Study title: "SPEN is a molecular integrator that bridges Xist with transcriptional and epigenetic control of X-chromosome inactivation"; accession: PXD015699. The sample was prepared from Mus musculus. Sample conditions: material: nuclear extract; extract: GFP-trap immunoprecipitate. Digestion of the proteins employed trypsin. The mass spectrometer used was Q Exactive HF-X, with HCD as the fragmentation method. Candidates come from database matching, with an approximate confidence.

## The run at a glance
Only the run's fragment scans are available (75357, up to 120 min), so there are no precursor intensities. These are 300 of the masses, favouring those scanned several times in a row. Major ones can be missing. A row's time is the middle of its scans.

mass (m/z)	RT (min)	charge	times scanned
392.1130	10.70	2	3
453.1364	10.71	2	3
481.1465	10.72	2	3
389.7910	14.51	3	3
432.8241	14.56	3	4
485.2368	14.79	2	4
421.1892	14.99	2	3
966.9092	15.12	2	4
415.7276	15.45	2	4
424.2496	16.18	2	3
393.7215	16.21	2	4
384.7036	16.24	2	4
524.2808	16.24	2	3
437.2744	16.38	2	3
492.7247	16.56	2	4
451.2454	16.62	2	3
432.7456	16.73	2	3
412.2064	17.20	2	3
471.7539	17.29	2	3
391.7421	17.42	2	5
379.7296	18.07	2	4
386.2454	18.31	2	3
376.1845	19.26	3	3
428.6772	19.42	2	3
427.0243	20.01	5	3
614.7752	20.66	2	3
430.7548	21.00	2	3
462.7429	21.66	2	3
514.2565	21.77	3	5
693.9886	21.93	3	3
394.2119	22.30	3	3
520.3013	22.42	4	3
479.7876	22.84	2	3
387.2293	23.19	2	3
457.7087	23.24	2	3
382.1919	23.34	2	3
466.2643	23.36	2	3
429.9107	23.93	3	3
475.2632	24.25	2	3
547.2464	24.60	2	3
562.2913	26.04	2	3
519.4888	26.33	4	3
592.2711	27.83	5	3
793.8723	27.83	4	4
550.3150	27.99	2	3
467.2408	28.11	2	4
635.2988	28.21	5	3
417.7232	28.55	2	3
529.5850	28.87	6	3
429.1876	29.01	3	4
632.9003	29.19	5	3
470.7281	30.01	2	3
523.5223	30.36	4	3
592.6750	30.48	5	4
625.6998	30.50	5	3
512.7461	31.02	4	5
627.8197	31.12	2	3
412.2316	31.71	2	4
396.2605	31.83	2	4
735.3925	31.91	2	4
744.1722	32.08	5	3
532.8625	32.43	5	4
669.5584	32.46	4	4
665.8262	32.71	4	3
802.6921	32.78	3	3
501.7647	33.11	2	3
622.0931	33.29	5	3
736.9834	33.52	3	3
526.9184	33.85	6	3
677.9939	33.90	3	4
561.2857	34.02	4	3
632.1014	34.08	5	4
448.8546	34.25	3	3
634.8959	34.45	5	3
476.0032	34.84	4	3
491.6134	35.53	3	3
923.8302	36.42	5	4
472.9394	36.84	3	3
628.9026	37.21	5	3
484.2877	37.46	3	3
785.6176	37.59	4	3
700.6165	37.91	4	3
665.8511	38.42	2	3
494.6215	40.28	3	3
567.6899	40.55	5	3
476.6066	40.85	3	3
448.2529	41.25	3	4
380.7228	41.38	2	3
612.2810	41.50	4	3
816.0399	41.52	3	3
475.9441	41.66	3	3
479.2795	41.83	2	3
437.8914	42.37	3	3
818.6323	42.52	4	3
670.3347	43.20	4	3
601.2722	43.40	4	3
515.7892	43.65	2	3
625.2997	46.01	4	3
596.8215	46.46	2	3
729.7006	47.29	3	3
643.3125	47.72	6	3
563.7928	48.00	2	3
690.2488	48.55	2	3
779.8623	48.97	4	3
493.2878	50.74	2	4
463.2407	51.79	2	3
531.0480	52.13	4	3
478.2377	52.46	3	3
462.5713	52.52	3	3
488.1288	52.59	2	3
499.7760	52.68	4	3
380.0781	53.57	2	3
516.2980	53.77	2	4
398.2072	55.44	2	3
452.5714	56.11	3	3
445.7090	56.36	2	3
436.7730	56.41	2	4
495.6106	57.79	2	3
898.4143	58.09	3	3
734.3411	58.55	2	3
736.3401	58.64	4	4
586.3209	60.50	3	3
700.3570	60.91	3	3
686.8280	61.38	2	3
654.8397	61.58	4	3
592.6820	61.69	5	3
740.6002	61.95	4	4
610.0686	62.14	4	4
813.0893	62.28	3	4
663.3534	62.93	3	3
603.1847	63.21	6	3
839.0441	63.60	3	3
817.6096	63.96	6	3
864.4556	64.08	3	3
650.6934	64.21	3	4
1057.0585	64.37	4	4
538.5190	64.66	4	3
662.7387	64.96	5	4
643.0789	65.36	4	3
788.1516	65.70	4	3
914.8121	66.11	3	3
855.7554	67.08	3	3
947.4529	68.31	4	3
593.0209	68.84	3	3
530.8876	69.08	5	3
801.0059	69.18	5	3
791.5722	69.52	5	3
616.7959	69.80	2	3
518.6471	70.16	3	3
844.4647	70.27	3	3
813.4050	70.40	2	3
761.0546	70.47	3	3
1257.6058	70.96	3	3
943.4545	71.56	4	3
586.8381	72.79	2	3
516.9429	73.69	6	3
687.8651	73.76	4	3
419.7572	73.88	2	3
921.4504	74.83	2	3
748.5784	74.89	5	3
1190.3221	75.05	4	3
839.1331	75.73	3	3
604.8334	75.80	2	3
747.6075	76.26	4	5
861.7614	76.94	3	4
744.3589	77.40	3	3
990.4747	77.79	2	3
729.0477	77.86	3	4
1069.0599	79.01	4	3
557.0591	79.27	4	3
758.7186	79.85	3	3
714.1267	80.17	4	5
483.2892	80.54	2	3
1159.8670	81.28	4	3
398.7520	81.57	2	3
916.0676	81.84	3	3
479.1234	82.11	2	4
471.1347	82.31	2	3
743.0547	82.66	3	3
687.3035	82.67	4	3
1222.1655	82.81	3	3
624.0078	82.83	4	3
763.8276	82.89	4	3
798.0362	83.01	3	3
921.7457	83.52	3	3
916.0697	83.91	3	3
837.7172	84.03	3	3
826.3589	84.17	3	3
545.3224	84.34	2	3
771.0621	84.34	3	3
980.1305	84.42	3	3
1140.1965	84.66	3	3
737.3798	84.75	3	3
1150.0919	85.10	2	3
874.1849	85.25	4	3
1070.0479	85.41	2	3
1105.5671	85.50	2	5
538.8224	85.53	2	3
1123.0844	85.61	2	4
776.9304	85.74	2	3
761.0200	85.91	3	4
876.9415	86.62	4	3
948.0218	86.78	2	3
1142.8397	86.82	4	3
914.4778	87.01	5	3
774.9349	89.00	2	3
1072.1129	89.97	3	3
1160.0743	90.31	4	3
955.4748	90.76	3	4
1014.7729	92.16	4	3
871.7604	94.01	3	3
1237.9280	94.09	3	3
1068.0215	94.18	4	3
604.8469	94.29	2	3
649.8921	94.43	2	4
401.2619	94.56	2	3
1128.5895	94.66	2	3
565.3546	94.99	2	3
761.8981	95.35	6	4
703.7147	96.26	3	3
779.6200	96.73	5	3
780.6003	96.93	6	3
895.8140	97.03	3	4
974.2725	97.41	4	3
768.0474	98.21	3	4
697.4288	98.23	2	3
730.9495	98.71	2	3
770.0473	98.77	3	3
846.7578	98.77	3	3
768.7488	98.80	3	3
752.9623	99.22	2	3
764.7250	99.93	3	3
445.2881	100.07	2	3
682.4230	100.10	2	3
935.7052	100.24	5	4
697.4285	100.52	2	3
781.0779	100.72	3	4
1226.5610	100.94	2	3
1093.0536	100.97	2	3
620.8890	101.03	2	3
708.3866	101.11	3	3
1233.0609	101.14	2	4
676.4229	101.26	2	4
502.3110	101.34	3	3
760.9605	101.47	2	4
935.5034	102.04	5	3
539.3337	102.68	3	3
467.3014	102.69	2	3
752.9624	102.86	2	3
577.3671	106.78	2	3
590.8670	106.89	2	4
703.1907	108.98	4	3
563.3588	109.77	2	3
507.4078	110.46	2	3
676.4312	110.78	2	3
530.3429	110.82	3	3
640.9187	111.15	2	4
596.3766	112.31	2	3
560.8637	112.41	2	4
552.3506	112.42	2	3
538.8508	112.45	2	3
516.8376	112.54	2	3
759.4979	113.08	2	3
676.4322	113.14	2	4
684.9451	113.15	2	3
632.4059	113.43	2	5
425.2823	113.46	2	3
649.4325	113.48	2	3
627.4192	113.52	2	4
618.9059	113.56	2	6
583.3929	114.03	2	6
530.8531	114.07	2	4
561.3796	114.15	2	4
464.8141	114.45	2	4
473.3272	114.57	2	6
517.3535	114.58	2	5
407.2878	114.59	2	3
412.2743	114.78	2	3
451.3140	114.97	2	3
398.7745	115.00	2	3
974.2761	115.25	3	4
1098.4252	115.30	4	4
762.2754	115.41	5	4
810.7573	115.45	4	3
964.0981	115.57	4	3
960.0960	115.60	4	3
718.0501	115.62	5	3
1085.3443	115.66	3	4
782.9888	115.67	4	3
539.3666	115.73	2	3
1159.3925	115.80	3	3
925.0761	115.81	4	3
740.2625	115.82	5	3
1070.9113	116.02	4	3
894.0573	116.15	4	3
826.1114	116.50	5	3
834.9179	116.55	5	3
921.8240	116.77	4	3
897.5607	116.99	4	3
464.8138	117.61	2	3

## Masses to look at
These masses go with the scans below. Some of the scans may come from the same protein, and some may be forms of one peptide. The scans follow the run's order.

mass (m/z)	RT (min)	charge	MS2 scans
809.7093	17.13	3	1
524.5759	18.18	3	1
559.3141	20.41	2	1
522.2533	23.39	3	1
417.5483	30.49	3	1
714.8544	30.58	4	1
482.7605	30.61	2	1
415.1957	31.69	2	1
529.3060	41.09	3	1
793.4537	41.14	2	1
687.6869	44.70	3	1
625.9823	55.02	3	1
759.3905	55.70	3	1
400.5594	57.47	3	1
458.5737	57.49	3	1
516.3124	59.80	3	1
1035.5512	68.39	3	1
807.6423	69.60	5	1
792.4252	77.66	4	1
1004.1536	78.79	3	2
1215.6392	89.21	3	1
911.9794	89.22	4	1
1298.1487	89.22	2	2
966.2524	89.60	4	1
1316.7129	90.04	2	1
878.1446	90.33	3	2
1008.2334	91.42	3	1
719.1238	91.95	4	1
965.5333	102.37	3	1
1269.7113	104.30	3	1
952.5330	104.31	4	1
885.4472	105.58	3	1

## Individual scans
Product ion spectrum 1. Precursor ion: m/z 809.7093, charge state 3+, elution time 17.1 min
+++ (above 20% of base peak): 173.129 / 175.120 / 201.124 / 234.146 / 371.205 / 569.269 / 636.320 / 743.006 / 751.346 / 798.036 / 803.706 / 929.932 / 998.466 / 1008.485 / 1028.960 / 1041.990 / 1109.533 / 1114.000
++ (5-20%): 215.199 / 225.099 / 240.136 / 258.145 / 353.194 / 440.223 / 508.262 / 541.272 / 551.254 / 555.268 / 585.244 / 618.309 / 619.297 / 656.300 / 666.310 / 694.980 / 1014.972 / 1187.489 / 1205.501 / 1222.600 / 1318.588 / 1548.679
Assignment: SLGSSHSNSSSSSLTEKDQHHSK
Est. probability: 0.99
Alternative assignments: -
Source protein: Protein FAM76B (Fam76b, Q80XP8)
What each peak is: 173.129 -> a2; 201.124 -> b2; 225.099 -> internal-SH; 234.146 -> y2; 240.136 -> b3-H2O; 258.145 -> b3; 353.194 -> y3-H2O; 371.205 -> y3; 440.223 -> y7²⁺; 508.262 -> y4; 541.272 -> a6; 551.254 -> b6-H2O; 555.268 -> y9²⁺; 569.269 -> b6; 618.309 -> y5-H2O; 619.297 -> y5-NH3; 636.320 -> y5; 656.300 -> b7; 743.006 -> y21³⁺; 751.346 -> y6; 803.706 -> precursor-H2O³⁺; 929.932 -> y17²⁺; 998.466 -> y18²⁺; 1008.485 -> y8; 1028.960 -> b20²⁺; 1109.533 -> y9; 1114.000 -> y21²⁺; 1187.489 -> b13-H2O; 1205.501 -> b13; 1318.588 -> b14; 1548.679 -> b16

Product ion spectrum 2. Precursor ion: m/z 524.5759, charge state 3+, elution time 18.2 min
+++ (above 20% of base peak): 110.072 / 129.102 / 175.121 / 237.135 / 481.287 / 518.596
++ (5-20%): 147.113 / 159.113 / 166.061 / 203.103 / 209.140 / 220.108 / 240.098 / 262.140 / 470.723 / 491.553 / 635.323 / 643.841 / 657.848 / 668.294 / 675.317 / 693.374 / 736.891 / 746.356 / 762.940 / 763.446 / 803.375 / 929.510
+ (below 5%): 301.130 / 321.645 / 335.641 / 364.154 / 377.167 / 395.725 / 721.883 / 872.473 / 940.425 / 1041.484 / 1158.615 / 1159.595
Assignment: VHYMTHGANNNSAR
Est. probability: 0.99
Alternative assignments: -
Source protein: Sal-like protein 4 (Sall4, Q8BX22)
What each peak is: 110.072 -> Imm-H; 175.121 -> y1; 209.140 -> a2; 237.135 -> b2; 470.723 -> y9²⁺; 491.553 -> y13³⁺; 668.294 -> y12²⁺; 675.317 -> y6; 746.356 -> y7; 803.375 -> y8; 940.425 -> y9; 1041.484 -> y10

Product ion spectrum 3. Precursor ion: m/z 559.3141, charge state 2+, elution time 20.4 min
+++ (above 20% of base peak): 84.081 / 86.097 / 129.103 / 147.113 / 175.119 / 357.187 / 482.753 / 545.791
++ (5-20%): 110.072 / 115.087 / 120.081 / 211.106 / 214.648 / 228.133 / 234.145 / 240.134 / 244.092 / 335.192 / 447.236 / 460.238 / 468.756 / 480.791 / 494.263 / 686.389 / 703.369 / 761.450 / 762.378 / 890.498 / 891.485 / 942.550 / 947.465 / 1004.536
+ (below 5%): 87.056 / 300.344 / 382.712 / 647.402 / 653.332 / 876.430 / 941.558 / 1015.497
Assignment: LNENKALTSK
Est. probability: 0.99
Alternative assignments: -
Source protein: Cysteine-rich PDZ-binding protein (Cript, O70333)
What each peak is: 84.081 -> Imm-K-NH3; 86.097 -> Imm-L/I; 87.056 -> Imm-N; 129.103 -> y1-H2O; 147.113 -> y1; 211.106 -> b2-NH3; 228.133 -> b2; 234.145 -> y2; 335.192 -> y3; 494.263 -> y9-NH3²⁺; 647.402 -> y6; 653.332 -> b6-NH3; 761.450 -> y7; 890.498 -> y8; 1004.536 -> y9

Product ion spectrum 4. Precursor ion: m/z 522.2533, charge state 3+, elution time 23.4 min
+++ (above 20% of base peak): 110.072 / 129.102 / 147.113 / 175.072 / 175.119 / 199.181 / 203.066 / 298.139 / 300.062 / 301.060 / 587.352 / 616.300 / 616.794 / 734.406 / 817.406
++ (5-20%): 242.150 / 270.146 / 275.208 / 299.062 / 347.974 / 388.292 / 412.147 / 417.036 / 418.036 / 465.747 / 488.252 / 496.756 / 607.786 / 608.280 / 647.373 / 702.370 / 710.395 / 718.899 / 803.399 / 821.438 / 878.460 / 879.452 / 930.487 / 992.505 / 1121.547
Assignment: DSLQENGSSSGDLKK
Est. probability: 0.99
Alternative assignments: -
Source protein: Sal-like protein 4 (Sall4, Q8BX22)
What each peak is: 129.102 -> y1-H2O; 147.113 -> y1; 175.072 -> a2; 203.066 -> b2; 242.150 -> internal-LQ; 275.208 -> y2; 298.139 -> b3-H2O; 388.292 -> y3; 496.756 -> y10²⁺; 616.300 -> y12-H2O²⁺; 616.794 -> y12-NH3²⁺; 647.373 -> y6; 734.406 -> y7; 821.438 -> y8; 878.460 -> y9; 992.505 -> y10; 1121.547 -> y11

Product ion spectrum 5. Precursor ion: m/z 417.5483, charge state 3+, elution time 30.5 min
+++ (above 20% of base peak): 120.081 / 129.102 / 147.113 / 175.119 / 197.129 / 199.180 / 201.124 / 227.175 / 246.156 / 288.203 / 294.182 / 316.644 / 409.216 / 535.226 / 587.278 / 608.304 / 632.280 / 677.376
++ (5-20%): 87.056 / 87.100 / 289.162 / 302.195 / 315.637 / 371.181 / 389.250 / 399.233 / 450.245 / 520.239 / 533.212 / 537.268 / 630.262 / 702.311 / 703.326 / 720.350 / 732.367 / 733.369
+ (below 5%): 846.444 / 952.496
Assignment: LHTGPLPEQCR
Est. probability: 0.90
Alternative assignments: -
Source protein: Mediator of RNA polymerase II transcription subunit 19 (Med19, Q8C1S0)
What each peak is: 175.119 -> y1; 316.644 -> y5²⁺; 409.216 -> b4; 535.226 -> y4; 632.280 -> y5

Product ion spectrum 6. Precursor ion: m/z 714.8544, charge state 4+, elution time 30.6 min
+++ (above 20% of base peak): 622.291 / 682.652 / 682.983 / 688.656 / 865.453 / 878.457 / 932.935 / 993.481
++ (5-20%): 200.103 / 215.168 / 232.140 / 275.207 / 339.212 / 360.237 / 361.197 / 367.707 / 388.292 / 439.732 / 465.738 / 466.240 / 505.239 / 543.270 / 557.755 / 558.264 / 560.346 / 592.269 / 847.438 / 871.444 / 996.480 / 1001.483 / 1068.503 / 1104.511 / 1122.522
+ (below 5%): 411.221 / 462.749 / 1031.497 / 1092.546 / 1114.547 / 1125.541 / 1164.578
Against scan 4, this peptide measures about 1291.65 Da heavier. The peaks in common include that scan's y2, y3 and y9.
Assignment: AALSHQLGSPSNKDSLQEN(+0.98)GSSSGDLKK
Est. probability: 0.90
Alternative assignments: -
Source protein: Sal-like protein 4 (Sall4, Q8BX22)
What each peak is: 275.207 -> y2; 361.197 -> b7²⁺; 367.707 -> y7²⁺; 388.292 -> y3; 411.221 -> y8²⁺; 439.732 -> y9²⁺; 466.240 -> internal-LSHQ; 560.346 -> y5; 847.438 -> b9-H2O; 865.453 -> b9; 878.457 -> y9; 993.481 -> y10; 996.480 -> y19²⁺; 1068.503 -> y21²⁺; 1104.511 -> y11-H2O; 1122.522 -> y11

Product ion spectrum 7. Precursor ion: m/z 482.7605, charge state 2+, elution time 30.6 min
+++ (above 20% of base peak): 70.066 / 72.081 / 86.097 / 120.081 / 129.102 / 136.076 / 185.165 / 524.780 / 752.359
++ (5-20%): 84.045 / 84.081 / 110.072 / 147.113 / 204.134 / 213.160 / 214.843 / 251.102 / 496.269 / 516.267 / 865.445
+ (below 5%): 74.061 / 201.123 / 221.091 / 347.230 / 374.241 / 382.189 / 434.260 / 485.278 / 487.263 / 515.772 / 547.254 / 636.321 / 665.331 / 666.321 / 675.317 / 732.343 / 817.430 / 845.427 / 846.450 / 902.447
Assignment: VLSCQSSLK
Est. probability: 0.99
Alternative assignments: -
Source protein: Sal-like protein 4 (Sall4, Q8BX22)
What each peak is: 72.081 -> Imm-V; 84.045 -> Imm-Q-NH3; 84.081 -> Imm-K-NH3; 86.097 -> Imm-L/I; 129.102 -> y1-H2O; 147.113 -> y1; 185.165 -> a2; 213.160 -> b2; 347.230 -> y3; 434.260 -> y4; 665.331 -> y6; 752.359 -> y7; 865.445 -> y8

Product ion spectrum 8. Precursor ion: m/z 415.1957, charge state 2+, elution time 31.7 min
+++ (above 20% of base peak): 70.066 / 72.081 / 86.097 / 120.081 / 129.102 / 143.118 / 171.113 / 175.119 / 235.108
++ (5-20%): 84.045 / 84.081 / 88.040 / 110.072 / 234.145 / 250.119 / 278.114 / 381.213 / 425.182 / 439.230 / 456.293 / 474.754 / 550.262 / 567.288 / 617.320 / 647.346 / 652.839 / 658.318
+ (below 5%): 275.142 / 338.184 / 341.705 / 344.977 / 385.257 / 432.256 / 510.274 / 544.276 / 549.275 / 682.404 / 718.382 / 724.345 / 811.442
Assignment: unknown

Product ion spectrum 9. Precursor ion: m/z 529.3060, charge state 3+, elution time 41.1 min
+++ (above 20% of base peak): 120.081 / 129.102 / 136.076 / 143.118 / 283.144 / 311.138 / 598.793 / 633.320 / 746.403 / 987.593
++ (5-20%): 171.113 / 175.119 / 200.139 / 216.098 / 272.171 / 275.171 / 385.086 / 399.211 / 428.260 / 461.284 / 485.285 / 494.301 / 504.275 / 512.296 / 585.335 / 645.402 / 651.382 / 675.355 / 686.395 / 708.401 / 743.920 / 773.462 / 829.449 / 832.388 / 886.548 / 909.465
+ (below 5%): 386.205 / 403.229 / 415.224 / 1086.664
Assignment: VANTNVTLQALRGTK
Est. probability: 0.99
Alternative assignments: -
Source protein: Sal-like protein 4 (Sall4, Q8BX22)
What each peak is: 129.102 -> y1-H2O; 143.118 -> a2; 171.113 -> b2; 386.205 -> b4; 461.284 -> y4; 494.301 -> y9²⁺; 645.402 -> y6; 651.382 -> y12²⁺; 708.401 -> y13²⁺; 743.920 -> y14²⁺; 773.462 -> y7; 886.548 -> y8; 987.593 -> y9; 1086.664 -> y10
Probably mixed in: FYLETQAGK [z=2] - 275.171 -> y3; 311.138 -> b2; 403.229 -> y4; 504.275 -> y5; 633.320 -> y6; 746.403 -> y7; 909.465 -> y8

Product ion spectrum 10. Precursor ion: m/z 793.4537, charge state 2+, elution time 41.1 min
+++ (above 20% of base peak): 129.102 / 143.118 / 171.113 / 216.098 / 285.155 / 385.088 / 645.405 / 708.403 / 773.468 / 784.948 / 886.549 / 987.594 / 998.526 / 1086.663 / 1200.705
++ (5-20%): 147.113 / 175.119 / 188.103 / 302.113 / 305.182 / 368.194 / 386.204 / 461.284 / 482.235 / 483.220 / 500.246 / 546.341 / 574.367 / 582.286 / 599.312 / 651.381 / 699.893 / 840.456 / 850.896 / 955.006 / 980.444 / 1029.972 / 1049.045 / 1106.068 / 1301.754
The same neutral mass as scan 9, at another charge and at about the same time. Recurring here: scan 9's y4, y6, y7, y8, y9, y10, y12²⁺ and y13²⁺.
Assignment: VANTNVTLQALRGTK
Est. probability: 0.99
Alternative assignments: -
Source protein: Sal-like protein 4 (Sall4, Q8BX22)
What each peak is: 129.102 -> y1-H2O; 143.118 -> a2; 147.113 -> y1; 171.113 -> b2; 188.103 -> internal-NT-CO; 216.098 -> internal-NT; 285.155 -> b3; 305.182 -> y3; 368.194 -> b4-H2O; 386.204 -> b4; 461.284 -> y4; 482.235 -> b5-H2O; 483.220 -> b5-NH3; 500.246 -> b5; 574.367 -> y5; 582.286 -> b6-NH3; 599.312 -> b6; 645.405 -> y6; 651.381 -> y12²⁺; 699.893 -> y13-NH3²⁺; 708.403 -> y13²⁺; 773.468 -> y7; 784.948 -> precursor-NH3²⁺; 886.549 -> y8; 987.594 -> y9; 1086.663 -> y10; 1200.705 -> y11; 1301.754 -> y12

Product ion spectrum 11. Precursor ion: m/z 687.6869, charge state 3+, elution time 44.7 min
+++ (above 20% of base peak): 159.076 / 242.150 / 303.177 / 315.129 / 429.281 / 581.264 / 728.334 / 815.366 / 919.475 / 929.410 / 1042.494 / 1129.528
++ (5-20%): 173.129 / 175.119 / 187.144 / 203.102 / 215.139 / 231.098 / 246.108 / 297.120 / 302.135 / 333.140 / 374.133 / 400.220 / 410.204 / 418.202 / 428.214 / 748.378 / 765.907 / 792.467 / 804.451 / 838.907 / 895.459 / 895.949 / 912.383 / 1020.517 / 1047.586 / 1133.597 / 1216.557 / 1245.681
Assignment: TEATQPSTPQDISYLPKGK
Est. probability: 0.90
Alternative assignments: -
Source protein: Sal-like protein 4 (Sall4, Q8BX22)
What each peak is: 203.102 -> a2; 231.098 -> b2; 302.135 -> b3; 429.281 -> y4; 765.907 -> y14²⁺; 792.467 -> y7; 1245.681 -> y11

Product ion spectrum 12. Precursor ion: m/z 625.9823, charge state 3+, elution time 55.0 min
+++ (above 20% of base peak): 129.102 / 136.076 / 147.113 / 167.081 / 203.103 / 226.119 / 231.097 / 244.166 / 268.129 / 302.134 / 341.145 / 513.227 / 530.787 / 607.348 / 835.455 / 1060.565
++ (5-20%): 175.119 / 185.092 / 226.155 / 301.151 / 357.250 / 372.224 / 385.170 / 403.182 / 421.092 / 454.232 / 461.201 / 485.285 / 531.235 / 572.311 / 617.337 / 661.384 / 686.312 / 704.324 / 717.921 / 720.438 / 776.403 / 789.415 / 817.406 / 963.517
Relative to scan 11, this peptide measures about 185.11 Da lighter. Shared peaks include that scan's b2 and b3. Shifted by that mass: scan 11's y4 to 244.166 (y2 here), y7 to 607.348 (y5 here), y11 to 1060.565 (y9 here).
Assignment: TEATQPSTPQDISYLPK
Est. probability: 0.99
Alternative assignments: -
Source protein: Sal-like protein 4 (Sall4, Q8BX22)
What each peak is: 129.102 -> y1-H2O; 136.076 -> Imm-Y; 147.113 -> y1; 167.081 -> internal-PS-H2O; 185.092 -> internal-PS; 203.103 -> a2; 226.119 -> internal-QP; 226.155 -> y2-H2O; 231.097 -> b2; 244.166 -> y2; 301.151 -> internal-ATQ; 302.134 -> b3; 341.145 -> internal-PQD; 357.250 -> y3; 385.170 -> b4-H2O; 403.182 -> b4; 454.232 -> internal-PQDI; 513.227 -> b5-H2O; 530.787 -> y9²⁺; 572.311 -> y10-H2O²⁺; 607.348 -> y5; 704.324 -> internal-PQDISY; 835.455 -> y7; 963.517 -> y8; 1060.565 -> y9

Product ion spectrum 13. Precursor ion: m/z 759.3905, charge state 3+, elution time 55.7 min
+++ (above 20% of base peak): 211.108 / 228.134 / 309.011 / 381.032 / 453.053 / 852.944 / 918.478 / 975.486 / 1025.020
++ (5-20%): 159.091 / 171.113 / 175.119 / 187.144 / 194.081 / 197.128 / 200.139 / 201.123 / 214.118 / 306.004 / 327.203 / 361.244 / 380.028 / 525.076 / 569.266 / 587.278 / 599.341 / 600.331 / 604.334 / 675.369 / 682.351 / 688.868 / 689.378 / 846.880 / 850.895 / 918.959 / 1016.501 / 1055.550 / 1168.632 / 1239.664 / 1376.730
Assignment: VQVNMWAAHALHSGVAGADTLK
Est. probability: 0.99
Alternative assignments: -
Source protein: Sal-like protein 4 (Sall4, Q8BX22)
What each peak is: 159.091 -> Imm-W; 171.113 -> internal-VA; 200.139 -> a2; 211.108 -> b2-NH3; 214.118 -> internal-VN; 228.134 -> b2; 327.203 -> b3; 361.244 -> y3; 604.334 -> y6; 675.369 -> y7; 688.868 -> y14²⁺; 852.944 -> y17²⁺; 975.486 -> y19²⁺; 1016.501 -> y20-NH3²⁺; 1025.020 -> y20²⁺; 1055.550 -> y11; 1168.632 -> y12; 1239.664 -> y13; 1376.730 -> y14

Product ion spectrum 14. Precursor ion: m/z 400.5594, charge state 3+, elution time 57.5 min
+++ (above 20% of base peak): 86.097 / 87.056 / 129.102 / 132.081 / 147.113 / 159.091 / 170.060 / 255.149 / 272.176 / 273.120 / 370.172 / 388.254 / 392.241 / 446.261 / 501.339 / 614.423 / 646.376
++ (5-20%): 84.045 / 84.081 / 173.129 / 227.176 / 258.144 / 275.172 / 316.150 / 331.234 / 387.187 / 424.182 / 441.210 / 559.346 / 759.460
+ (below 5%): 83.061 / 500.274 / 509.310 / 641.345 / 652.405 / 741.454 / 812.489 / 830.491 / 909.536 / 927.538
Assignment: ASNPALSLDALK
Est. probability: 0.99
Alternative assignments: -
Source protein: Sal-like protein 4 (Sall4, Q8BX22)
What each peak is: 84.081 -> Imm-K-NH3; 86.097 -> Imm-L/I; 87.056 -> Imm-N; 129.102 -> y1-H2O; 147.113 -> y1; 273.120 -> b3; 316.150 -> internal-SLD; 331.234 -> y3; 370.172 -> b4; 387.187 -> internal-SLDA; 424.182 -> b5-NH3; 441.210 -> b5; 446.261 -> y4; 559.346 -> y5; 646.376 -> y6; 741.454 -> y7-H2O; 759.460 -> y7; 812.489 -> y8-H2O; 830.491 -> y8; 909.536 -> y9-H2O

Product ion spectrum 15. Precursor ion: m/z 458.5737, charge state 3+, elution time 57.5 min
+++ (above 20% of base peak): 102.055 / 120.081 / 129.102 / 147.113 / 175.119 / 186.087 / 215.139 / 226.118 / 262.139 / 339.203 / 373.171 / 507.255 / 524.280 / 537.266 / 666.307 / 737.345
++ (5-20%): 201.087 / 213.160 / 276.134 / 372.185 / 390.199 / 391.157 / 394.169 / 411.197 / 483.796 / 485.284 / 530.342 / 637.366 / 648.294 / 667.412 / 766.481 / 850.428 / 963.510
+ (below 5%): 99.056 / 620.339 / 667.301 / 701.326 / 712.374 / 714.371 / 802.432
Assignment: ANPQLLAEFQDK
Est. probability: 0.99
Alternative assignments: -
Source protein: Sal-like protein 4 (Sall4, Q8BX22)
What each peak is: 102.055 -> Imm-E; 120.081 -> Imm-F; 129.102 -> y1-H2O; 147.113 -> y1; 186.087 -> b2; 201.087 -> internal-AE; 226.118 -> internal-PQ; 262.139 -> y2; 276.134 -> internal-FQ; 339.203 -> internal-PQL; 372.185 -> y3-H2O; 373.171 -> y3-NH3; 390.199 -> y3; 394.169 -> b4-NH3; 411.197 -> b4; 507.255 -> b5-NH3; 524.280 -> b5; 537.266 -> y4; 620.339 -> b6-NH3; 637.366 -> b6; 648.294 -> y5-H2O; 666.307 -> y5; 737.345 -> y6; 850.428 -> y7; 963.510 -> y8

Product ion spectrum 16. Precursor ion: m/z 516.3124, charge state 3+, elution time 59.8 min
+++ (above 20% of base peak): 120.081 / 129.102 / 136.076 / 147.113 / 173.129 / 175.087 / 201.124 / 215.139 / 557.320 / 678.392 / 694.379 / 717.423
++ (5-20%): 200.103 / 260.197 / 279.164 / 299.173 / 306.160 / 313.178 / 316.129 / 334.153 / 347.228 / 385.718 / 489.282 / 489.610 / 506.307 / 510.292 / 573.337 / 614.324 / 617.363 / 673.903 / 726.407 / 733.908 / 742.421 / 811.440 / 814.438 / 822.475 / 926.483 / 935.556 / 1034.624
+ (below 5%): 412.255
Assignment: LSLAQVLKHPWVR
Est. probability: 0.99
Alternative assignments: -
Source protein: Aurora kinase C (Aurkc, O88445)
What each peak is: 173.129 -> a2; 201.124 -> b2; 279.164 -> y4²⁺; 299.173 -> internal-AQV; 412.255 -> internal-LAQV; 557.320 -> y4; 573.337 -> y9-NH3²⁺; 617.363 -> y10²⁺; 673.903 -> y11²⁺; 678.392 -> b12-NH3²⁺; 694.379 -> y5; 717.423 -> y12²⁺; 822.475 -> y6; 935.556 -> y7; 1034.624 -> y8

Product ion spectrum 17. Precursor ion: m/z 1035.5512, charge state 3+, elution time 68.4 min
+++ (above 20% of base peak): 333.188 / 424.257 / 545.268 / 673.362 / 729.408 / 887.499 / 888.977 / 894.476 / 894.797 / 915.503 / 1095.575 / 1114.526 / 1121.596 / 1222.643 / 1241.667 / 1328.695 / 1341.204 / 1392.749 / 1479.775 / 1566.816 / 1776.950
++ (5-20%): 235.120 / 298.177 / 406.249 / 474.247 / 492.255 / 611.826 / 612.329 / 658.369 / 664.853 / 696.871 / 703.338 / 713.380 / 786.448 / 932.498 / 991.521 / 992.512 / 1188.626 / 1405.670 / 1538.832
Assignment: (-17.03)-QAKLPHASVPSAASPLSSGLTSFTLKPDGTR
Est. probability: 0.99
Alternative assignments: -
Source protein: Sal-like protein 4 (Sall4, Q8BX22)
What each peak is: 235.120 -> internal-PH; 298.177 -> internal-SPL; 333.188 -> y3; 406.249 -> b4-H2O; 424.257 -> b4; 492.255 -> internal-PHASV; 545.268 -> y5; 611.826 -> y11²⁺; 612.329 -> b13-H2O²⁺; 658.369 -> b6; 664.853 -> b14²⁺; 673.362 -> y6; 696.871 -> y13²⁺; 713.380 -> b15²⁺; 729.408 -> b7; 786.448 -> y7; 887.499 -> y8; 888.977 -> y17²⁺; 915.503 -> b9; 932.498 -> y18²⁺; 1095.575 -> y22²⁺; 1121.596 -> y10; 1188.626 -> y24²⁺; 1222.643 -> y11; 1241.667 -> b13; 1328.695 -> b14; 1341.204 -> y27²⁺; 1392.749 -> y13; 1479.775 -> y14; 1538.832 -> b16; 1566.816 -> y15; 1776.950 -> y17

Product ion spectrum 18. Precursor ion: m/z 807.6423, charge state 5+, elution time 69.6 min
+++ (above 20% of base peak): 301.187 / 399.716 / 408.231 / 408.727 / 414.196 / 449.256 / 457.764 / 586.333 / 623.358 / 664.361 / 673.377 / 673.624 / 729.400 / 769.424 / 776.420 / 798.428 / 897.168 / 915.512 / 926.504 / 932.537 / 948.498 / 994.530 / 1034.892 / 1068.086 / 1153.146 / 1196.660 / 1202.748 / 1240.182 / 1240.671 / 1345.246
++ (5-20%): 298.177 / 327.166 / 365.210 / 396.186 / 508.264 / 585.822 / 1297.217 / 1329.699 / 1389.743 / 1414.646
Assignment: QAKLPHASVPSAASPLSSGLTSFTLKPDGTRVLPNFVSR
Est. probability: 0.60
Alternative assignments: -
Source protein: Sal-like protein 4 (Sall4, Q8BX22), if the peptide is right
What each peak is: 298.177 -> internal-SPL; 327.166 -> internal-PSAA; 365.210 -> b7-NH3²⁺; 408.231 -> b8-H2O²⁺; 408.727 -> b8-NH3²⁺; 457.764 -> b9-H2O²⁺; 585.822 -> b12-NH3²⁺; 586.333 -> y10-NH3²⁺; 623.358 -> y11²⁺; 664.361 -> b14-H2O²⁺; 673.377 -> b14²⁺; 729.400 -> y13²⁺; 769.424 -> b16-H2O²⁺; 897.168 -> y25³⁺; 915.512 -> b9-NH3; 932.537 -> b9; 1034.892 -> y30³⁺; 1068.086 -> y19²⁺; 1153.146 -> y21²⁺; 1196.660 -> y22²⁺; 1240.182 -> y23²⁺; 1240.671 -> b13-H2O; 1345.246 -> y25²⁺

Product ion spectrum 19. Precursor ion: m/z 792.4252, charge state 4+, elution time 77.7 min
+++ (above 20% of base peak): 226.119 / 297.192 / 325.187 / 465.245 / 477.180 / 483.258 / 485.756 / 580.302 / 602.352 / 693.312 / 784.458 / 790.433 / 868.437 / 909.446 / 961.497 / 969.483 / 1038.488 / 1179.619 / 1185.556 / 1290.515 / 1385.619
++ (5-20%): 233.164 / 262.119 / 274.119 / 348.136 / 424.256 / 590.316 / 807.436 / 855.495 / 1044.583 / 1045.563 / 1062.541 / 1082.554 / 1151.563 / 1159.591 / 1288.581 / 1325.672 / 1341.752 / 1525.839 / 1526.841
Assignment: ASAGPVPGAVVIAEGLHPSLPSPTGNSTPLGTSK
Est. probability: 0.90
Alternative assignments: -
Source protein: TBC1 domain family member 10B (Tbc1d10b, Q8BHL3)
What each peak is: 226.119 -> internal-AGP; 325.187 -> internal-AGPV; 424.256 -> internal-PGAVV; 465.245 -> b6-H2O; 483.258 -> b6; 580.302 -> b7; 602.352 -> y6; 790.433 -> y8; 807.436 -> b10; 961.497 -> y10; 1062.541 -> y11; 1159.591 -> y12; 1325.672 -> y14-H2O; 1526.841 -> b17
Probably mixed in: SLPCFEPYEFTPR [z=2] - 909.446 -> y7; 1038.488 -> y8; 1185.556 -> y9; 1385.619 -> y11

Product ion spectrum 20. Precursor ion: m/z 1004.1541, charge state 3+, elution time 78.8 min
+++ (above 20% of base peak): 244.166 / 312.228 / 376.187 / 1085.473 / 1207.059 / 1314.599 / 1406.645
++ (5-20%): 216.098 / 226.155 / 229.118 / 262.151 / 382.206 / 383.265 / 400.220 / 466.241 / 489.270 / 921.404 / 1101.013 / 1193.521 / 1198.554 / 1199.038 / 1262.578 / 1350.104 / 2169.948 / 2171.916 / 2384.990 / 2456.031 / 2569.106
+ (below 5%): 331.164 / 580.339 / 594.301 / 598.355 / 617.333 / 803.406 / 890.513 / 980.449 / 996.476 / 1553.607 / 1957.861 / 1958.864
Assignment: none found

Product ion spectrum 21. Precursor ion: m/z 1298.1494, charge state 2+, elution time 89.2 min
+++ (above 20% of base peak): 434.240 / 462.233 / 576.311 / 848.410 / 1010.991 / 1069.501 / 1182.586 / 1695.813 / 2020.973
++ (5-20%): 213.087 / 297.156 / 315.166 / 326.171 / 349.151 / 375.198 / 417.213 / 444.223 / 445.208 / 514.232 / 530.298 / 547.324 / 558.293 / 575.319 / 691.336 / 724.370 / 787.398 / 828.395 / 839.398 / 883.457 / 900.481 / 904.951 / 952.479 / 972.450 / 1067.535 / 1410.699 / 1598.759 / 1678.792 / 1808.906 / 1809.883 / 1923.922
Assignment: LSNFLPDLPGMIDLPGSHDNSSLR
Est. probability: 0.99
Alternative assignments: -
Source protein: Mediator of RNA polymerase II transcription subunit 19 (Med19, Q8C1S0)
What each peak is: 213.087 -> internal-PD; 297.156 -> b3-H2O; 315.166 -> b3; 326.171 -> internal-LPD; 349.151 -> internal-SNF; 434.240 -> a4; 444.223 -> b4-H2O; 445.208 -> b4-NH3; 462.233 -> b4; 514.232 -> internal-PGMID; 547.324 -> a5; 558.293 -> b5-NH3; 575.319 -> b5; 576.311 -> y5; 691.336 -> y6; 787.398 -> b7; 828.395 -> y7; 839.398 -> y16-H2O²⁺; 848.410 -> y16²⁺; 883.457 -> b8-NH3; 900.481 -> b8; 904.951 -> y17²⁺; 972.450 -> y9; 1010.991 -> y19²⁺; 1069.501 -> y10; 1182.586 -> y11; 1410.699 -> y13; 1598.759 -> y15; 1678.792 -> y16-NH3; 1695.813 -> y16; 1808.906 -> y17; 1923.922 -> y18; 2020.973 -> y19

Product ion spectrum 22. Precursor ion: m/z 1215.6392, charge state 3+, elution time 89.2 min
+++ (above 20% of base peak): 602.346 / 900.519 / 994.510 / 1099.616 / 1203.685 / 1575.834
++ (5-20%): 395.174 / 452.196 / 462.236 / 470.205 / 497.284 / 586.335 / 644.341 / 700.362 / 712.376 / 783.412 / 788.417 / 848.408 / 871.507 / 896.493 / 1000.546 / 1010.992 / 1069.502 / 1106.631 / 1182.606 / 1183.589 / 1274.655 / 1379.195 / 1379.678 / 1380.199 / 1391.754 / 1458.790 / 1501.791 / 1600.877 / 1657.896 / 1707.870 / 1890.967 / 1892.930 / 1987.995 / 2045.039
Assignment: AQPTFVKVEVPGTFVGPPSMPSGMPPLLASQPQPR
Est. probability: 0.90
Alternative assignments: -
Source protein: Sal-like protein 4 (Sall4, Q8BX22)
What each peak is: 470.205 -> internal-PSGMP; 497.284 -> y4; 602.346 -> y11²⁺; 644.341 -> b6; 712.376 -> y6; 783.412 -> y7; 788.417 -> y15²⁺; 871.507 -> b8; 896.493 -> y8; 994.510 -> y19²⁺; 1000.546 -> b9; 1099.616 -> b10; 1106.631 -> y10; 1203.685 -> y11; 1379.195 -> y27-NH3²⁺; 1391.754 -> y13; 1501.791 -> b14; 1575.834 -> y15; 1600.877 -> b15; 1657.896 -> b16; 1890.967 -> y18; 1987.995 -> y19; 2045.039 -> y20

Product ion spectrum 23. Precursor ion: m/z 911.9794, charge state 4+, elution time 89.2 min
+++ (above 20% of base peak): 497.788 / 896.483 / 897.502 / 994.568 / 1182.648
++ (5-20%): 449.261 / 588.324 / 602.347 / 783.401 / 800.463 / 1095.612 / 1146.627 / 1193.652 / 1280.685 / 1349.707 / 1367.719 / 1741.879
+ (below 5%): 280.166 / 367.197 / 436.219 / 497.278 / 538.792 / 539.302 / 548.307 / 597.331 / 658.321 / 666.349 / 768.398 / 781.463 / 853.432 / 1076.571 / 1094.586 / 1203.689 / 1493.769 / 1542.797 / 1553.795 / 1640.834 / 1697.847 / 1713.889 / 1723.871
The same neutral mass as scan 22, in a different charge state and at about the same time. Recurring here: that scan's y4, y7, y8 and y11²⁺.
Assignment: AQPTFVKVEVPGTFVGPPSMPSGMPPLLASQPQPR
Est. probability: 0.60
Alternative assignments: -
Source protein: Sal-like protein 4 (Sall4, Q8BX22), if the peptide is right
What each peak is: 497.278 -> y4; 602.347 -> y11²⁺; 783.401 -> y7; 896.483 -> y8; 1640.834 -> b16-NH3

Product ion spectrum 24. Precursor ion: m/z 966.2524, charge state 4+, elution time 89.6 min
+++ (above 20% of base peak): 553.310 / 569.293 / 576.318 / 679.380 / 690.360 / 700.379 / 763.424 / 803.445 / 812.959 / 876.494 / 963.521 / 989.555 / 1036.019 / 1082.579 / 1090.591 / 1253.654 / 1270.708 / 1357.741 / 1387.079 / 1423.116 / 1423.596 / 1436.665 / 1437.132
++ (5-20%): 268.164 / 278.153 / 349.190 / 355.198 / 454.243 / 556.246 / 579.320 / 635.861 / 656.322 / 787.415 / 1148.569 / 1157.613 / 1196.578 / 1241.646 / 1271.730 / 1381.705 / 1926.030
Assignment: RAPEVFSKELLSPAVSVDPASWNQYTSVLNGGLAMK
Est. probability: 0.99
Alternative assignments: -
Source protein: Sal-like protein 4 (Sall4, Q8BX22)
What each peak is: 268.164 -> internal-PAV; 278.153 -> y2; 349.190 -> y3; 355.198 -> internal-SPAV; 454.243 -> b4; 553.310 -> b5; 569.293 -> internal-PAVSVD; 576.318 -> y6; 579.320 -> b10²⁺; 635.861 -> b11²⁺; 679.380 -> b12²⁺; 690.360 -> y7; 700.379 -> b6; 763.424 -> b14²⁺; 787.415 -> b7; 803.445 -> y8; 812.959 -> b15²⁺; 963.521 -> b18²⁺; 989.555 -> y10; 1082.579 -> b21-NH3²⁺; 1090.591 -> y11; 1253.654 -> y12; 1270.708 -> b11; 1357.741 -> b12; 1381.705 -> y13; 1926.030 -> b18

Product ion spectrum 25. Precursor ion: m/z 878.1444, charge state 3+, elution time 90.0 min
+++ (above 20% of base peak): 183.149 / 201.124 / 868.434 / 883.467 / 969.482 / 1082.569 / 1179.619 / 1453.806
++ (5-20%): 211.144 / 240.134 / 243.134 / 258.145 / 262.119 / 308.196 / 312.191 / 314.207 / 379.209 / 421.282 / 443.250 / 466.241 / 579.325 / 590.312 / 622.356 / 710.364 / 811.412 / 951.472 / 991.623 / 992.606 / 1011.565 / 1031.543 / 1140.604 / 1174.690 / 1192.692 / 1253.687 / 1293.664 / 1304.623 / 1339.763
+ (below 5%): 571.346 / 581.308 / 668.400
Assignment: SLIEKPPILGGSFNPITGTMLSGFR
Est. probability: 0.99
Alternative assignments: -
Source protein: Mediator of RNA polymerase II transcription subunit 19 (Med19, Q8C1S0)
What each peak is: 183.149 -> internal-PI-CO; 201.124 -> b2; 211.144 -> internal-PI; 240.134 -> internal-EK-H2O; 243.134 -> internal-IE; 258.145 -> internal-EK; 262.119 -> internal-FN; 308.196 -> internal-PPI; 312.191 -> internal-PIT; 314.207 -> b3; 379.209 -> y3; 421.282 -> internal-PPIL; 443.250 -> b4; 466.241 -> y4; 571.346 -> b5; 579.325 -> y5; 581.308 -> y11-H2O²⁺; 590.312 -> y11²⁺; 668.400 -> b6; 710.364 -> y6; 811.412 -> y7; 868.434 -> y8; 951.472 -> y9-H2O; 969.482 -> y9; 991.623 -> b9; 1031.543 -> y20²⁺; 1082.569 -> y10; 1174.690 -> b12-H2O; 1179.619 -> y11; 1192.692 -> b12; 1293.664 -> y12; 1339.763 -> b13; 1453.806 -> b14

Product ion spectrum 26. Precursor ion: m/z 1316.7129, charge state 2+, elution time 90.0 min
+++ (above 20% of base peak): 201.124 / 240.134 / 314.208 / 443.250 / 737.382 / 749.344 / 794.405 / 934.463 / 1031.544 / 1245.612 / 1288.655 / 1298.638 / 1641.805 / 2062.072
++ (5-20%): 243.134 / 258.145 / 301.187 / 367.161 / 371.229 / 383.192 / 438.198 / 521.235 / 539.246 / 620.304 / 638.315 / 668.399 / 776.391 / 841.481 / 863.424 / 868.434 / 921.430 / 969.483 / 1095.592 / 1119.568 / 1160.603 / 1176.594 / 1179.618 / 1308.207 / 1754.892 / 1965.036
The same neutral mass as scan 25, at another charge and at about the same time. Shared peaks include scan 25's b2, b3, b4, b6, y8, y9, y11 and y20²⁺.
Assignment: SLIEKPPILGGSFNPITGTMLSGFR
Est. probability: 0.90
Alternative assignments: -
Source protein: Mediator of RNA polymerase II transcription subunit 19 (Med19, Q8C1S0)
What each peak is: 201.124 -> b2; 240.134 -> internal-EK-H2O; 243.134 -> internal-IE; 258.145 -> internal-EK; 314.208 -> b3; 371.229 -> internal-IEK; 443.250 -> b4; 668.399 -> b6; 868.434 -> y8; 969.483 -> y9; 1031.544 -> y20²⁺; 1095.592 -> y21²⁺; 1179.618 -> y11; 1308.207 -> precursor-NH3²⁺; 1641.805 -> y16; 1754.892 -> y17; 1965.036 -> y19; 2062.072 -> y20

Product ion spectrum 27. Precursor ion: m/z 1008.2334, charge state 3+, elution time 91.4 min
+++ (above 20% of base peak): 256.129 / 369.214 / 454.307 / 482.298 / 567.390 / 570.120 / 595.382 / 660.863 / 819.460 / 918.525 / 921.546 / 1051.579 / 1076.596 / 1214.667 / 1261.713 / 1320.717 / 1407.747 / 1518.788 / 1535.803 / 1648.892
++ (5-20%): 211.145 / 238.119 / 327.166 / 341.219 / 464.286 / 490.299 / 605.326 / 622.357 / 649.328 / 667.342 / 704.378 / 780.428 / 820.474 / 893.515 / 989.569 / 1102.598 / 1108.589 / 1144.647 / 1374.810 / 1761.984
Assignment: LPSALLPQTPGSVLLQSPFSAVTLDQSKK
Est. probability: 0.99
Alternative assignments: -
Source protein: Sal-like protein 4 (Sall4, Q8BX22)
What each peak is: 211.145 -> b2; 238.119 -> internal-PSA-H2O; 256.129 -> internal-PSA; 327.166 -> internal-PQT; 341.219 -> a4; 369.214 -> b4; 464.286 -> b5-H2O; 482.298 -> b5; 490.299 -> y4; 567.390 -> a6; 595.382 -> b6; 605.326 -> y5; 660.863 -> y12²⁺; 704.378 -> y13²⁺; 819.460 -> y7; 918.525 -> y8; 921.546 -> b9; 989.569 -> y9; 1051.579 -> y20²⁺; 1076.596 -> y10; 1144.647 -> b12-H2O; 1214.667 -> y23²⁺; 1261.713 -> b13; 1320.717 -> y12; 1374.810 -> b14; 1407.747 -> y13; 1518.788 -> y14-NH3; 1535.803 -> y14; 1648.892 -> y15; 1761.984 -> y16

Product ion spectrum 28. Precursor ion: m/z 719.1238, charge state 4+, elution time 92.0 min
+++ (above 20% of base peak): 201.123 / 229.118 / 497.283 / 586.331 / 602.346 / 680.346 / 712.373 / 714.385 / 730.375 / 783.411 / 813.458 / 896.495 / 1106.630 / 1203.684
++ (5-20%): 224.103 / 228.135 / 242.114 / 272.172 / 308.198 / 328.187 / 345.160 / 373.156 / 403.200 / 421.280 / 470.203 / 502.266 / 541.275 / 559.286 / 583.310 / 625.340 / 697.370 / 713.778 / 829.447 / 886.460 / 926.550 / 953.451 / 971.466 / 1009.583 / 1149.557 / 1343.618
Against scan 22, the neutral mass is about 771.43 Da lighter. Shared peaks include scan 22's y4, y6, y7, y8, y10, y11 and y11²⁺. Moved by the same mass: that scan's b9 to 229.118 (b2 here), b10 to 328.187 (b3 here), b14 to 730.375 (b7 here), b15 to 829.447 (b8 here), b16 to 886.460 (b9 here).
Assignment: VEVPGTFVGPPSMPSGMPPLLASQPQPR
Est. probability: 0.99
Alternative assignments: -
Source protein: Sal-like protein 4 (Sall4, Q8BX22)
What each peak is: 201.123 -> a2; 224.103 -> internal-PSG-H2O; 229.118 -> b2; 242.114 -> internal-PSG; 272.172 -> y2; 308.198 -> internal-PPL; 328.187 -> b3; 373.156 -> internal-MPSG; 403.200 -> internal-PGTF; 421.280 -> internal-PPLL; 470.203 -> internal-PSGMP; 497.283 -> y4; 502.266 -> internal-PGTFV; 559.286 -> internal-PGTFVG; 583.310 -> b6; 602.346 -> y11²⁺; 625.340 -> y5; 712.373 -> y6; 730.375 -> b7; 783.411 -> y7; 829.447 -> b8; 886.460 -> b9; 896.495 -> y8; 1009.583 -> y9; 1106.630 -> y10; 1203.684 -> y11

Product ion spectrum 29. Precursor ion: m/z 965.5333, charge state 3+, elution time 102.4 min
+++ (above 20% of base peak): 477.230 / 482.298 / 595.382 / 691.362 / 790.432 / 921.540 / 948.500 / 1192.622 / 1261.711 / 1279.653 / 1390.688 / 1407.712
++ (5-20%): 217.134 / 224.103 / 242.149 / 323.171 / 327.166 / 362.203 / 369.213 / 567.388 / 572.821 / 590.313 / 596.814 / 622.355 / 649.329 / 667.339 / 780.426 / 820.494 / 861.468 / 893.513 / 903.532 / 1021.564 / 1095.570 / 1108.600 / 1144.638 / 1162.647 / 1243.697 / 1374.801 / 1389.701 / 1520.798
Relative to scan 27, this peptide measures about 128.10 Da lighter. Recurring here: that scan's b4, b5, b6, b9, b13 and b14. Shifted by that mass: that scan's y4 to 362.203 (y3 here), y5 to 477.230 (y4 here), y7 to 691.362 (y6 here), y8 to 790.432 (y7 here), y9 to 861.468 (y8 here).
Assignment: LPSALLPQTPGSVLLQSPFSAVTLDQSK
Est. probability: 0.99
Alternative assignments: -
Source protein: Sal-like protein 4 (Sall4, Q8BX22)
What each peak is: 242.149 -> internal-LQ; 327.166 -> internal-PQT; 362.203 -> y3; 369.213 -> b4; 477.230 -> y4; 482.298 -> b5; 567.388 -> a6; 590.313 -> y5; 595.382 -> b6; 596.814 -> y11²⁺; 691.362 -> y6; 790.432 -> y7; 820.494 -> b8; 861.468 -> y8; 903.532 -> b9-H2O; 921.540 -> b9; 948.500 -> y9; 1095.570 -> y10; 1144.638 -> b12-H2O; 1162.647 -> b12; 1192.622 -> y11; 1243.697 -> b13-H2O; 1261.711 -> b13; 1279.653 -> y12; 1374.801 -> b14; 1389.701 -> y13-H2O; 1390.688 -> y13-NH3; 1407.712 -> y13; 1520.798 -> y14

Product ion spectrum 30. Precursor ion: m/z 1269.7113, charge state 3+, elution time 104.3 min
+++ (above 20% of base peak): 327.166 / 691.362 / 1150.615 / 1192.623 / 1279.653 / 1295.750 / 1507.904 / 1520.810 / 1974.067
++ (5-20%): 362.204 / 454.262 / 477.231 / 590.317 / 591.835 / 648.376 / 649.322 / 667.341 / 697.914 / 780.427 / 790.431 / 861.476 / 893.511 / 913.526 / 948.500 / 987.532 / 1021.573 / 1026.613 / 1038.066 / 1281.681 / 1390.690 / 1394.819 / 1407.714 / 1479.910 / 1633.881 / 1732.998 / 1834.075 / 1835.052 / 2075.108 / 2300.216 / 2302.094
Compared with scan 29, this peptide measures about 912.53 Da heavier. Shared peaks include that scan's y6, y7, y8, y9, y11, y12, y13 and y14. Shifted by that mass: scan 29's b5 to 1394.819 (b13 here), b6 to 1507.904 (b14 here), b9 to 1834.075 (b17 here).
Assignment: VLPNFVSRLPSALLPQTPGSVLLQSPFSAVTLDQSK
Est. probability: 0.99
Alternative assignments: -
Source protein: Sal-like protein 4 (Sall4, Q8BX22)
What each peak is: 327.166 -> internal-PQT; 362.204 -> y3; 477.231 -> y4; 590.317 -> y5; 691.362 -> y6; 697.914 -> b13²⁺; 790.431 -> y7; 861.476 -> y8; 913.526 -> b8; 948.500 -> y9; 987.532 -> y19²⁺; 1026.613 -> b9; 1150.615 -> y22²⁺; 1192.623 -> y11; 1279.653 -> y12; 1390.690 -> y13-NH3; 1394.819 -> b13; 1407.714 -> y13; 1479.910 -> a14; 1507.904 -> b14; 1520.810 -> y14; 1633.881 -> y15; 1834.075 -> b17; 1974.067 -> y19; 2075.108 -> y20; 2300.216 -> y22

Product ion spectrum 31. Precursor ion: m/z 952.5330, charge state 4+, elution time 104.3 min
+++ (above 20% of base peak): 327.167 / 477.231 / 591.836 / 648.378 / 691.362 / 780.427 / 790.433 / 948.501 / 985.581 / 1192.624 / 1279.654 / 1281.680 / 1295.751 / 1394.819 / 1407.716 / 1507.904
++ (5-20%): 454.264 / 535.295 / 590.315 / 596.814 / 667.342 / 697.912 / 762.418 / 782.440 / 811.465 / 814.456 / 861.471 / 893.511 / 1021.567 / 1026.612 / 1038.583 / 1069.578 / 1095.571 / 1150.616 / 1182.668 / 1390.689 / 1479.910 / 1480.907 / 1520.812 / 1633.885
Same neutral mass as scan 30, at another charge and at about the same time. The peaks in common include that scan's y8, y9, y11, y12, y13, y14, y15 and y22²⁺.
Assignment: VLPNFVSRLPSALLPQTPGSVLLQSPFSAVTLDQSK
Est. probability: 0.90
Alternative assignments: -
Source protein: Sal-like protein 4 (Sall4, Q8BX22)
What each peak is: 327.167 -> internal-PQT; 454.264 -> internal-PGSVL; 477.231 -> y4; 590.315 -> y5; 596.814 -> y11²⁺; 691.362 -> y6; 697.912 -> b13²⁺; 790.433 -> y7; 861.471 -> y8; 948.501 -> y9; 1026.612 -> b9; 1095.571 -> y10; 1150.616 -> y22²⁺; 1192.624 -> y11; 1279.654 -> y12; 1390.689 -> y13-NH3; 1394.819 -> b13; 1407.716 -> y13; 1479.910 -> a14; 1480.907 -> a14 iso1; 1507.904 -> b14; 1520.812 -> y14; 1633.885 -> y15

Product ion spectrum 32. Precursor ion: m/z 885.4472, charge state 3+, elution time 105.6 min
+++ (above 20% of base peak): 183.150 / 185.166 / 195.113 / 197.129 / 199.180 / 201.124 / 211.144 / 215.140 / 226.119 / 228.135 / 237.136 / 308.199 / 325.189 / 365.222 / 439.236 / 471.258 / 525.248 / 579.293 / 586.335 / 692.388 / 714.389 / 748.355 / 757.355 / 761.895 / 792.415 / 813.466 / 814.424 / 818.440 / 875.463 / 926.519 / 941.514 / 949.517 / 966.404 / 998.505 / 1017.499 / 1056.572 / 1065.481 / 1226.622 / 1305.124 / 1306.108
Assignment: none found

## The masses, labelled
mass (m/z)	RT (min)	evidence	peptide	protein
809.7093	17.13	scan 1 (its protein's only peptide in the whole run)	SLGSSHSNSSSSSLTEKDQHHSK	Fam76b (rests on one peptide)
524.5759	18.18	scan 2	VHYMTHGANNNSAR	Sall4
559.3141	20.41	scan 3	LNENKALTSK	Cript
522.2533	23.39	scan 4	DSLQENGSSSGDLKK	Sall4
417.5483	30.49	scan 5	LHTGPLPEQCR	Med19
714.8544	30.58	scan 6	AALSHQLGSPSNKDSLQEN(+0.98)GSSSGDLKK	Sall4
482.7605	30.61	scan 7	VLSCQSSLK	Sall4
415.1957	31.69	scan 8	unknown	-
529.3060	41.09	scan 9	VANTNVTLQALRGTK	Sall4
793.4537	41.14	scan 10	VANTNVTLQALRGTK	Sall4
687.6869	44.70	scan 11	TEATQPSTPQDISYLPKGK	Sall4
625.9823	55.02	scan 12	TEATQPSTPQDISYLPK	Sall4
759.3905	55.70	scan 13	VQVNMWAAHALHSGVAGADTLK	Sall4
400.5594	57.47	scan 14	ASNPALSLDALK	Sall4
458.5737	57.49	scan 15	ANPQLLAEFQDK	Sall4
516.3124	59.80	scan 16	LSLAQVLKHPWVR	Aurkc
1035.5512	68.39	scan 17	(-17.03)-QAKLPHASVPSAASPLSSGLTSFTLKPDGTR	Sall4
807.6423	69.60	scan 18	QAKLPHASVPSAASPLSSGLTSFTLKPDGTRVLPNFVSR (uncertain)	Sall4, if the peptide is right
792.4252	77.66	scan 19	ASAGPVPGAVVIAEGLHPSLPSPTGNSTPLGTSK	Tbc1d10b
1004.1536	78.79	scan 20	unknown	-
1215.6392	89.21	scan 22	AQPTFVKVEVPGTFVGPPSMPSGMPPLLASQPQPR	Sall4
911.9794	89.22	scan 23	AQPTFVKVEVPGTFVGPPSMPSGMPPLLASQPQPR (uncertain)	Sall4, if the peptide is right
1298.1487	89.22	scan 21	LSNFLPDLPGMIDLPGSHDNSSLR	Med19
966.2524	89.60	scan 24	RAPEVFSKELLSPAVSVDPASWNQYTSVLNGGLAMK	Sall4
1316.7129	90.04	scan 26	SLIEKPPILGGSFNPITGTMLSGFR	Med19
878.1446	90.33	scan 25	SLIEKPPILGGSFNPITGTMLSGFR	Med19
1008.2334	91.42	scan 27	LPSALLPQTPGSVLLQSPFSAVTLDQSKK	Sall4
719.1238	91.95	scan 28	VEVPGTFVGPPSMPSGMPPLLASQPQPR	Sall4
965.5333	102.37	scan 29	LPSALLPQTPGSVLLQSPFSAVTLDQSK	Sall4
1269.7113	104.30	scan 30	VLPNFVSRLPSALLPQTPGSVLLQSPFSAVTLDQSK	Sall4
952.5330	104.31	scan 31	VLPNFVSRLPSALLPQTPGSVLLQSPFSAVTLDQSK	Sall4
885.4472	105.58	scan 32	unknown	-

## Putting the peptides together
- Scans 2, 4, 6, 7, 9, 10, 11, 12, 13, 14, 15, 17, 22, 24, 27, 28, 29, 30 and 31: 17 peptides of Sal-like protein 4 (Sall4, Q8BX22). These scans cover residues 114-141, 152-185, 232-253, 280-359, 442-453, 581-589, 840-874, 925-938 and 958-993 of its 1067 residues. Scans 18 and 23 may belong here too.
- Scans 5, 21, 25 and 26: 3 peptides of Mediator of RNA polymerase II transcription subunit 19 (Med19, Q8C1S0). These scans cover residues 105-164 of its 244 residues.